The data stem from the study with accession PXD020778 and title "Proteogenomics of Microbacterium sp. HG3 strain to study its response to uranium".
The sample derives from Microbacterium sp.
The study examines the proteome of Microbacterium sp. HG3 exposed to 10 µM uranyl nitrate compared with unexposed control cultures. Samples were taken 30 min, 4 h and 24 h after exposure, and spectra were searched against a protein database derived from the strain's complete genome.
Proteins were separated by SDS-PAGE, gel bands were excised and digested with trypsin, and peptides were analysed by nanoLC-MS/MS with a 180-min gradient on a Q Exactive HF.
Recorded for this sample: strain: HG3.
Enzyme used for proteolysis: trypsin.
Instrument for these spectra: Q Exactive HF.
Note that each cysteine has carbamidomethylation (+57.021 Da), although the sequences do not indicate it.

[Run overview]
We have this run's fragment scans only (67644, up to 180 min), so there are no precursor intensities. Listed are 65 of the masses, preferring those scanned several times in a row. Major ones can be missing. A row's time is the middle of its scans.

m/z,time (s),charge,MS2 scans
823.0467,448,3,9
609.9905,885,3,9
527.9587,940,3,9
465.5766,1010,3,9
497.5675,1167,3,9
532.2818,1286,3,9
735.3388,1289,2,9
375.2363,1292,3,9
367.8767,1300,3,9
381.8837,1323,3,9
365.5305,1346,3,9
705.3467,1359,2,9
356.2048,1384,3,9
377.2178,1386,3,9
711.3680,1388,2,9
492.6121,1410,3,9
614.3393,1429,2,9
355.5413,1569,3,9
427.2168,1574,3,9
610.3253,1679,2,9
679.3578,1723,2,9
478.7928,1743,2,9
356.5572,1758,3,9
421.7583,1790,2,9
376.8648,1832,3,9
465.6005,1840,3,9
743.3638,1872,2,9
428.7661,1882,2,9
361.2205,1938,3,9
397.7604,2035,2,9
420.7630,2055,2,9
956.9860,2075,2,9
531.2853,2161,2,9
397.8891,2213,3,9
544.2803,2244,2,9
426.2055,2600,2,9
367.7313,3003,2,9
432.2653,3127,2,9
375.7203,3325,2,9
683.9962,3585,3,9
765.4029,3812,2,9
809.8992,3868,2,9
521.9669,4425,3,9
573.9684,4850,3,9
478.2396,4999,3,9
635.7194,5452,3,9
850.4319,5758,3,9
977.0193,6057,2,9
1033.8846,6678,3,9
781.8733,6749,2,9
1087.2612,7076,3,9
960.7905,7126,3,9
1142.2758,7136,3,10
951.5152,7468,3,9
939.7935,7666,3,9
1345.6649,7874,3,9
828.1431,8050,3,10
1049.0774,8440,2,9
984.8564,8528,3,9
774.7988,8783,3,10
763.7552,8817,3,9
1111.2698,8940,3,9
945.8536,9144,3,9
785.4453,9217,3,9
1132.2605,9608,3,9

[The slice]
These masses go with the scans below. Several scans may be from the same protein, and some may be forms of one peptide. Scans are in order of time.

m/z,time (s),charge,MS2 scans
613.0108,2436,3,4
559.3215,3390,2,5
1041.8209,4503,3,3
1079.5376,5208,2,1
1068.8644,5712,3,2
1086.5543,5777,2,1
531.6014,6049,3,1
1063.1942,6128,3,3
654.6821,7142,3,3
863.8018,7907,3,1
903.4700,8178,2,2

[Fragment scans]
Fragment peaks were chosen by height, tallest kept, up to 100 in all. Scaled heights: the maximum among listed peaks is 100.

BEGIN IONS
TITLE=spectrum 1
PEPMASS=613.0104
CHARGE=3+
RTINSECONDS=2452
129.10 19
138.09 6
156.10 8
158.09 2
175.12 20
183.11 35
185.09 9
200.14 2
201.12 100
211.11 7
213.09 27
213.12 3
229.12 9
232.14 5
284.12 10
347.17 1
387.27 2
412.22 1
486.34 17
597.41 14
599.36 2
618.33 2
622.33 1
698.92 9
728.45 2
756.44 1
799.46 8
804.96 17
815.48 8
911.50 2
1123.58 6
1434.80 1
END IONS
Suggested sequence: EVPDAKIERPTDVLVR [confident, 99%]
What each peak is:
175.12: y1 +R
387.27: y3 +LV
486.34: y4 +V
799.46: y7 +PTD
599.36: y10^2+ +IER
698.92: y12^2+ +AK
756.44: y13^2+ +D
804.96: y14^2+ +P
229.12: b2 +EV
158.09: y1-NH3
211.11: b2-H2O
201.12: a2
185.09: internal PD-CO
200.14: internal AK
213.09: internal PD
284.12: internal PDA

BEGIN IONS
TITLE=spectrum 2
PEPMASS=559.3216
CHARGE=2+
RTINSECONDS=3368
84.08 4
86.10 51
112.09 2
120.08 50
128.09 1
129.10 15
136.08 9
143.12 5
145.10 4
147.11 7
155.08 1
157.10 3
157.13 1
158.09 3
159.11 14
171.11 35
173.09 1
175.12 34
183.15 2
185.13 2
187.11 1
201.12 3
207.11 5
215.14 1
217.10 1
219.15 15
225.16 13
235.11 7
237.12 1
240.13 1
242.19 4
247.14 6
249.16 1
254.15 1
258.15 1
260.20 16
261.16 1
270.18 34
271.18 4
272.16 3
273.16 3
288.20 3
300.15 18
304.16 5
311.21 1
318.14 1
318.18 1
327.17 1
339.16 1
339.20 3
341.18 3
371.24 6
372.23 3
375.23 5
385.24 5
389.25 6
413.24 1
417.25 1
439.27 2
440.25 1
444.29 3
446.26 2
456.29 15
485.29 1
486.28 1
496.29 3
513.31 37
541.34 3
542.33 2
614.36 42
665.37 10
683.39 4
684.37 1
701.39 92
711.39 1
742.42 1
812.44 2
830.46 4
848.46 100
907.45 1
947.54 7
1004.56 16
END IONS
Suggested sequence: LGVFSTGPAIR [confident, 99%]
Source protein: Glycerol transporter (MTE01_05330, A0A4Y3QJ92, Microbacterium testaceum)
What each peak is:
175.12: y1 +R
288.20: y2 +I
456.29: y4 +PA
513.31: y5 +G
614.36: y6 +T
701.39: y7 +S
848.46: y8 +F
947.54: y9 +V
1004.56: y10 +G
171.11: b2 +LG
270.18: b3 +V
158.09: y1-NH3
271.18: y2-NH3
439.27: y4-NH3
496.29: y5-NH3
683.39: y7-H2O
684.37: y7-NH3
143.12: a2
242.19: a3
129.10: internal GV-CO
155.08: internal GP
157.10: internal GV
157.13: internal AI-CO
185.13: internal AI
207.11: internal FS-CO
217.10: internal FS-H2O
219.15: internal VF-CO
235.11: internal FS
247.14: internal VF
304.16: internal GVF
339.20: internal GPAI
86.10: imm(L/I)
112.09: imm(R-NH3)
120.08: imm(F)

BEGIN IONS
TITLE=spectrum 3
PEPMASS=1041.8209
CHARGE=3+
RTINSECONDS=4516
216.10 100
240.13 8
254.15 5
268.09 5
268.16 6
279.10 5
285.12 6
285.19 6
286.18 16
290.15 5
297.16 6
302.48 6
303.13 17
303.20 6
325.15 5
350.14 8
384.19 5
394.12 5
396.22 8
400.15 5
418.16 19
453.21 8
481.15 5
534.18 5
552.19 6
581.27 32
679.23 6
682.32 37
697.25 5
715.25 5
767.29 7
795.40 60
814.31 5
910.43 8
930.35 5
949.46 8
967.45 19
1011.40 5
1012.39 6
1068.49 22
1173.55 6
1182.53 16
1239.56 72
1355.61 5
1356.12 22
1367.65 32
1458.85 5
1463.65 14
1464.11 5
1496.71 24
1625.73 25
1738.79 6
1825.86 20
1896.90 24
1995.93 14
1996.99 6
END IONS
Suggested sequence: VVSQSDYDAYVASLEEKGNTGDITGAYDR [confident, 99%]
What each peak is:
290.15: y2 +DR
453.21: y3 +Y
581.27: y5 +GA
682.32: y6 +T
795.40: y7 +I
910.43: y8 +D
967.45: y9 +G
1068.49: y10 +T
1182.53: y11 +N
1239.56: y12 +G
1367.65: y13 +K
1496.71: y14 +E
1625.73: y15 +E
1738.79: y16 +L
1825.86: y17 +S
1896.90: y18 +A
1995.93: y19 +V
1355.61: y25^2+
286.18: b3 +VVS
268.16: b3-H2O
396.22: b4-H2O
216.10: internal SQ
279.10: internal DY
285.12: internal SQS-H2O
303.13: internal SQS
350.14: internal YDA
394.12: internal DYD
418.16: internal SQSD

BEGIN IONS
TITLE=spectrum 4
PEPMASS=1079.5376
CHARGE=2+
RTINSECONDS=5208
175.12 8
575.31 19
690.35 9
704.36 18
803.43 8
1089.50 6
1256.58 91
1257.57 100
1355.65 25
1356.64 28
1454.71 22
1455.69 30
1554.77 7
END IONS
Suggested sequence: FGLTDAVVVPAPEGDDGTLER [probable, 90%]
What each peak is:
175.12: y1 +R
575.31: y5
690.35: y6 +D
1256.58: y12
1355.65: y13 +V
1454.71: y14 +V
704.36: b7
803.43: b8 +V
1257.57: y12 iso1
1356.64: y13 iso1

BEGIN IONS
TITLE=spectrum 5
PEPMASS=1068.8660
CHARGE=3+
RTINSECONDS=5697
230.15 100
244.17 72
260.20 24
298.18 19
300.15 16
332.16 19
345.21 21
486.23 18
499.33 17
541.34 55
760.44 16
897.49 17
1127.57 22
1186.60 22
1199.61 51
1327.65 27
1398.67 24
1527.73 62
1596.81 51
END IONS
Suggested sequence: VVTKADGTEDVAIM[Oxidation]MVEAEATEHSWNLIK at M+1 [possible, 60%]; VVTKADGTEDVAIMM[Oxidation]VEAEATEHSWNLIK at M+1 [unlikely, 25%]
These differ only in where the modification sits.
What each peak is, taking the likeliest candidate:
260.20: y2 +IK
244.17: y4^2+ +NL
760.44: y6 +SW
897.49: y7 +H
1127.57: y9 +TE
1327.65: y11 +EA
1527.73: y13 +EA
499.33: b5
1186.60: b12
230.15: internal TK
300.15: internal VEA
332.16: internal AIM[Oxidation]

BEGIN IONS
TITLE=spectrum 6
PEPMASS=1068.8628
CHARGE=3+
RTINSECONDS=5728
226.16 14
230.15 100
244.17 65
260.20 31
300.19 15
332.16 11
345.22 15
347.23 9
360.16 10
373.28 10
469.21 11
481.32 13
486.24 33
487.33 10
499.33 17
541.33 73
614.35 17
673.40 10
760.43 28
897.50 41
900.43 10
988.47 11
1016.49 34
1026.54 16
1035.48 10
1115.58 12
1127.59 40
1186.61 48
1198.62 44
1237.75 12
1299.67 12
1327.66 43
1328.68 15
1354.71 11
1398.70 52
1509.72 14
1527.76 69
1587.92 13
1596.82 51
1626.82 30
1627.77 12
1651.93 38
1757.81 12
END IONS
Suggested sequence: VVTKADGTEDVAIM[Oxidation]MVEAEATEHSWNLIK at M+1 [possible, 60%]; VVTKADGTEDVAIMM[Oxidation]VEAEATEHSWNLIK at M+1 [possible, 40%]
These differ only in where the modification sits.
What each peak is, taking the likeliest candidate:
260.20: y2 +IK
373.28: y3 +L
487.33: y4 +N
244.17: y4^2+
673.40: y5 +W
760.43: y6 +S
897.50: y7 +H
1026.54: y8 +E
1127.59: y9 +T
1198.62: y10 +A
1327.66: y11 +E
1398.70: y12 +A
1527.76: y13 +E
1626.82: y14 +V
300.19: b3 +VVT
499.33: b5 +KA
614.35: b6 +D
1016.49: b10
1115.58: b11 +V
1186.61: b12 +A
1299.67: b13 +I
1509.72: y13-H2O
481.32: b5-H2O
230.15: internal TK
332.16: internal AIM[Oxidation]
360.16: internal MVE

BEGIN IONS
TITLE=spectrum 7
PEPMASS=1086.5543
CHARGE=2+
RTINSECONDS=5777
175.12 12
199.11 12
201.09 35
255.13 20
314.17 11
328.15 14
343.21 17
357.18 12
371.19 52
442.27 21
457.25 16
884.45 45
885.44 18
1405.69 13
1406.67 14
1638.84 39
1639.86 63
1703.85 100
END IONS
Suggested sequence: AELGVPTVFNM[Oxidation]LGPLCNPAR [probable, 90%]
Source protein: Anthranilate phosphoribosyltransferase (trpD1, A0A4Y4B3H3, Microbacterium maritypicum)
What each peak is:
175.12: y1 +R
343.21: y3 +PA
457.25: y4 +N
884.45: y8
1405.69: y12
201.09: b2 +AE
314.17: b3 +L
371.19: b4 +G
1638.84: y15-CH4SO

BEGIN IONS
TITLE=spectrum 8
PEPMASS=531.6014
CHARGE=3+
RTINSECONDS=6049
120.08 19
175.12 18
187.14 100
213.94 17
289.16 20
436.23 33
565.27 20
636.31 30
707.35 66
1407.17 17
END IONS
Suggested sequence: TLDDAVATVAAEFGGR [probable, 90%]
What each peak is:
175.12: y1 +R
289.16: y3 +GG
436.23: y4 +F
565.27: y5 +E
636.31: y6 +A
707.35: y7 +A
187.14: a2
120.08: imm(F)

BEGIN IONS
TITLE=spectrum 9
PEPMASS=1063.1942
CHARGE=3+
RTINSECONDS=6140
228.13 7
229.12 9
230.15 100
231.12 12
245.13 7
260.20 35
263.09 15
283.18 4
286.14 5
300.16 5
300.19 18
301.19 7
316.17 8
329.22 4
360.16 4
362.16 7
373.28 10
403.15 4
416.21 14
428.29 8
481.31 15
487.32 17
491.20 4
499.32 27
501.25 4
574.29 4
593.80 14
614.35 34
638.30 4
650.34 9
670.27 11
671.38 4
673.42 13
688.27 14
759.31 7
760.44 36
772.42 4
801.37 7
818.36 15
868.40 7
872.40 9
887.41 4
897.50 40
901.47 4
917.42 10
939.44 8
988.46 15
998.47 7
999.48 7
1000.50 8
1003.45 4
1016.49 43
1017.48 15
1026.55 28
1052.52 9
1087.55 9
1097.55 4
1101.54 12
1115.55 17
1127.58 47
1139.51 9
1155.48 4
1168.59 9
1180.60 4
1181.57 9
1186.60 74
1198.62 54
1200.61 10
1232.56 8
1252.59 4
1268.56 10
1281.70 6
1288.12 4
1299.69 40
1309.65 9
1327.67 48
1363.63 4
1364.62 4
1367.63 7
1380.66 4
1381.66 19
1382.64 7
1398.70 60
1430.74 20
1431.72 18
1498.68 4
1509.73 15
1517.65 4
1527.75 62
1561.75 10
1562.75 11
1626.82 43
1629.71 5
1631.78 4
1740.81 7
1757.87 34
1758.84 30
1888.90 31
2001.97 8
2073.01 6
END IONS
Suggested sequence: VVTKADGTEDVAIMMVEAEATEHSWNLIK [confident, 99%]
What each peak is:
260.20: y2 +IK
373.28: y3 +L
487.32: y4 +N
673.42: y5 +W
760.44: y6 +S
897.50: y7 +H
1026.55: y8 +E
1127.58: y9 +T
1198.62: y10 +A
1327.67: y11 +E
1398.70: y12 +A
1527.75: y13 +E
1626.82: y14 +V
1757.87: y15 +M
1888.90: y16 +M
2001.97: y17 +I
2073.01: y18 +A
1380.66: y25^2+
300.19: b3 +VVT
428.29: b4 +K
499.32: b5 +A
614.35: b6 +D
671.38: b7 +G
772.42: b8 +T
901.47: b9 +E
1016.49: b10 +D
1115.55: b11 +V
1186.60: b12 +A
593.80: b12^2+
1299.69: b13 +I
650.34: b13^2+
1430.74: b14 +M
1561.75: b15 +M
1180.60: y10-H2O
1309.65: y11-H2O
1381.66: y12-NH3
1509.73: y13-H2O
1740.81: y15-NH3
481.31: b5-H2O
998.47: b10-H2O
999.48: b10-NH3
1097.55: b11-H2O
1168.59: b12-H2O
228.13: internal NL
229.12: internal VE
230.15: internal TK
231.12: internal MV
245.13: internal IM
263.09: internal MM
283.18: internal TKA-H2O
286.14: internal DVA
300.16: internal VEA
301.19: internal TKA
316.17: internal AIM
329.22: internal VTK
360.16: internal MVE
362.16: internal MMV
403.15: internal DGTE
416.21: internal TKAD
491.20: internal MMVE
501.25: internal SWNL
1562.75: b15 iso1

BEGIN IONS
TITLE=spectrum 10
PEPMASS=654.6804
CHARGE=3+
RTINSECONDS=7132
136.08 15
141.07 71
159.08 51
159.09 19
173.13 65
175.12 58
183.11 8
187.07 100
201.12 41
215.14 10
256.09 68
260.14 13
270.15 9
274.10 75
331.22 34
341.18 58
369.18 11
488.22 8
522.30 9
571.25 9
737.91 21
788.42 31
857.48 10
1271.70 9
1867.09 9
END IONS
Suggested sequence: ADSLTWSDVLTSLLERR [probable, 90%]
Source protein: Anthranilate phosphoribosyltransferase (trpD1, A0A4Y4B3H3, Microbacterium maritypicum)
What each peak is:
175.12: y1 +R
331.22: y2 +R
737.91: y12^2+
788.42: y13^2+ +T
187.07: b2 +AD
274.10: b3 +S
857.48: y7-NH3
1271.70: y11-NH3
256.09: b3-H2O
369.18: b4-H2O
159.08: a2
173.13: internal SL-CO
183.11: internal SL-H2O
201.12: internal SL
215.14: internal LT
159.09: imm(W)

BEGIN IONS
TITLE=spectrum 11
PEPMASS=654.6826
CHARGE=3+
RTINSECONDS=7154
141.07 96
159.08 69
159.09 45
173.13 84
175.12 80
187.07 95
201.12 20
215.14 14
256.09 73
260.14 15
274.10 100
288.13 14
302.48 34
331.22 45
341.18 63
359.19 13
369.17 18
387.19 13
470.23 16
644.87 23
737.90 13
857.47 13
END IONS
The same precursor as scan 10 and at about the same time. Shared peaks include scan 10's b2, b3, y1, y2 and y12^2+.
Suggested sequence: ADSLTWSDVLTSLLERR [probable, 90%]
Source protein: Anthranilate phosphoribosyltransferase (trpD1, A0A4Y4B3H3, Microbacterium maritypicum)
What each peak is:
175.12: y1 +R
331.22: y2 +R
644.87: y11^2+
737.90: y12^2+ +W
187.07: b2 +AD
274.10: b3 +S
387.19: b4 +L
256.09: b3-H2O
369.17: b4-H2O
470.23: b5-H2O
159.08: a2
359.19: a4
173.13: internal SL-CO
201.12: internal SL
215.14: internal LT
260.14: internal TW-CO
288.13: internal TW
159.09: imm(W)

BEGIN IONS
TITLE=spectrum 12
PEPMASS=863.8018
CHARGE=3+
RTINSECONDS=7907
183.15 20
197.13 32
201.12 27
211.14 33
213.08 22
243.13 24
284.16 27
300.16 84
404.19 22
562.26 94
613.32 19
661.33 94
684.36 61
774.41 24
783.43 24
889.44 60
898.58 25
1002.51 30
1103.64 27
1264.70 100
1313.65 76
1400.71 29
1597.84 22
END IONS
Suggested sequence: DAILEAAVPLPVSPDVLDIVGTGGDR [probable, 90%]
Source protein: Anthranilate phosphoribosyltransferase (trpD1, A0A4Y4B3H3, Microbacterium maritypicum)
What each peak is:
404.19: y4
562.26: y6 +GT
661.33: y7 +V
774.41: y8 +I
889.44: y9 +D
1002.51: y10 +L
1313.65: y13 +PDV
1400.71: y14 +S
300.16: b3 +DAI
613.32: b6 +LEA
684.36: b7 +A
783.43: b8 +V
183.15: internal PL-CO
197.13: internal VP
211.14: internal PL
243.13: internal LE
284.16: internal PVS

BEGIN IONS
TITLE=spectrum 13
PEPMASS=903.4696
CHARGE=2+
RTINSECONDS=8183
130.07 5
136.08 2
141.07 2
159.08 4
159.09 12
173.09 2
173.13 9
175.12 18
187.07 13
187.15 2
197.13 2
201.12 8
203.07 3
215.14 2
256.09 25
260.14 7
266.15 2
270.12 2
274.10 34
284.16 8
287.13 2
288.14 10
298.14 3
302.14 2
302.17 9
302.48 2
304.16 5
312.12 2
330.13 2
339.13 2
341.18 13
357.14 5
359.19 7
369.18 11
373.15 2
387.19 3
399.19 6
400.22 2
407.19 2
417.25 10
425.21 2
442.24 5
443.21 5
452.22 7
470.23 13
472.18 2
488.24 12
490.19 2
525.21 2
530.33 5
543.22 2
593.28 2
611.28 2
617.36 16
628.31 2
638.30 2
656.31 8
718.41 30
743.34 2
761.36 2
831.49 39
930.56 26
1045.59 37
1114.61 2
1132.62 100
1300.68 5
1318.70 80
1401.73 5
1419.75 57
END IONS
Compared with scan 10, this peptide measures about 156.09 Da lighter. The peaks in common include scan 10's b2, b3 and y1.
Suggested sequence: ADSLTWSDVLTSLLER [confident, 99%]
Source protein: Anthranilate phosphoribosyltransferase (trpD1, A0A4Y4B3H3, Microbacterium maritypicum)
What each peak is:
175.12: y1 +R
304.16: y2 +E
417.25: y3 +L
530.33: y4 +L
617.36: y5 +S
718.41: y6 +T
831.49: y7 +L
930.56: y8 +V
1045.59: y9 +D
1132.62: y10 +S
1318.70: y11 +W
1419.75: y12 +T
187.07: b2 +AD
274.10: b3 +S
387.19: b4 +L
488.24: b5 +T
287.13: y2-NH3
400.22: y3-NH3
1114.61: y10-H2O
1300.68: y11-H2O
1401.73: y12-H2O
256.09: b3-H2O
369.18: b4-H2O
470.23: b5-H2O
656.31: b6-H2O
743.34: b7-H2O
159.08: a2
359.19: a4
173.13: internal SL-CO
187.15: internal LT-CO
197.13: internal LT-H2O
201.12: internal SL
203.07: internal DS
215.14: internal LT
260.14: internal TW-CO
270.12: internal TW-H2O
284.16: internal SLT-H2O
288.14: internal TW
302.14: internal SDV
302.17: internal SLT
490.19: internal TWSD
159.09: imm(W)

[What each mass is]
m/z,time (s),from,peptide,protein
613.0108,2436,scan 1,EVPDAKIERPTDVLVR,-
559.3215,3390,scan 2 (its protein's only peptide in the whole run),LGVFSTGPAIR,Glycerol transporter (A0A4Y3QJ92) (rests on one peptide)
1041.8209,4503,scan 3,VVSQSDYDAYVASLEEKGNTGDITGAYDR,-
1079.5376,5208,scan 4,FGLTDAVVVPAPEGDDGTLER,-
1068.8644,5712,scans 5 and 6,VVTKADGTEDVAIM[Oxidation]MVEAEATEHSWNLIK at M+1 (site uncertain),-
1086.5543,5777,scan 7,AELGVPTVFNM[Oxidation]LGPLCNPAR,trpD1
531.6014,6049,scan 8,TLDDAVATVAAEFGGR,-
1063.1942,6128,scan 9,VVTKADGTEDVAIMMVEAEATEHSWNLIK,-
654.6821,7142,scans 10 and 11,ADSLTWSDVLTSLLERR,trpD1
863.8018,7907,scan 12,DAILEAAVPLPVSPDVLDIVGTGGDR,trpD1
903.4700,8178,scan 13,ADSLTWSDVLTSLLER,trpD1

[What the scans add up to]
- Scans 7, 10, 11, 12 and 13: 4 peptides of Anthranilate phosphoribosyltransferase (trpD1, A0A4Y4B3H3, Microbacterium maritypicum). These scans cover residues 2-18, 64-89 and 171-190 of its 356 residues.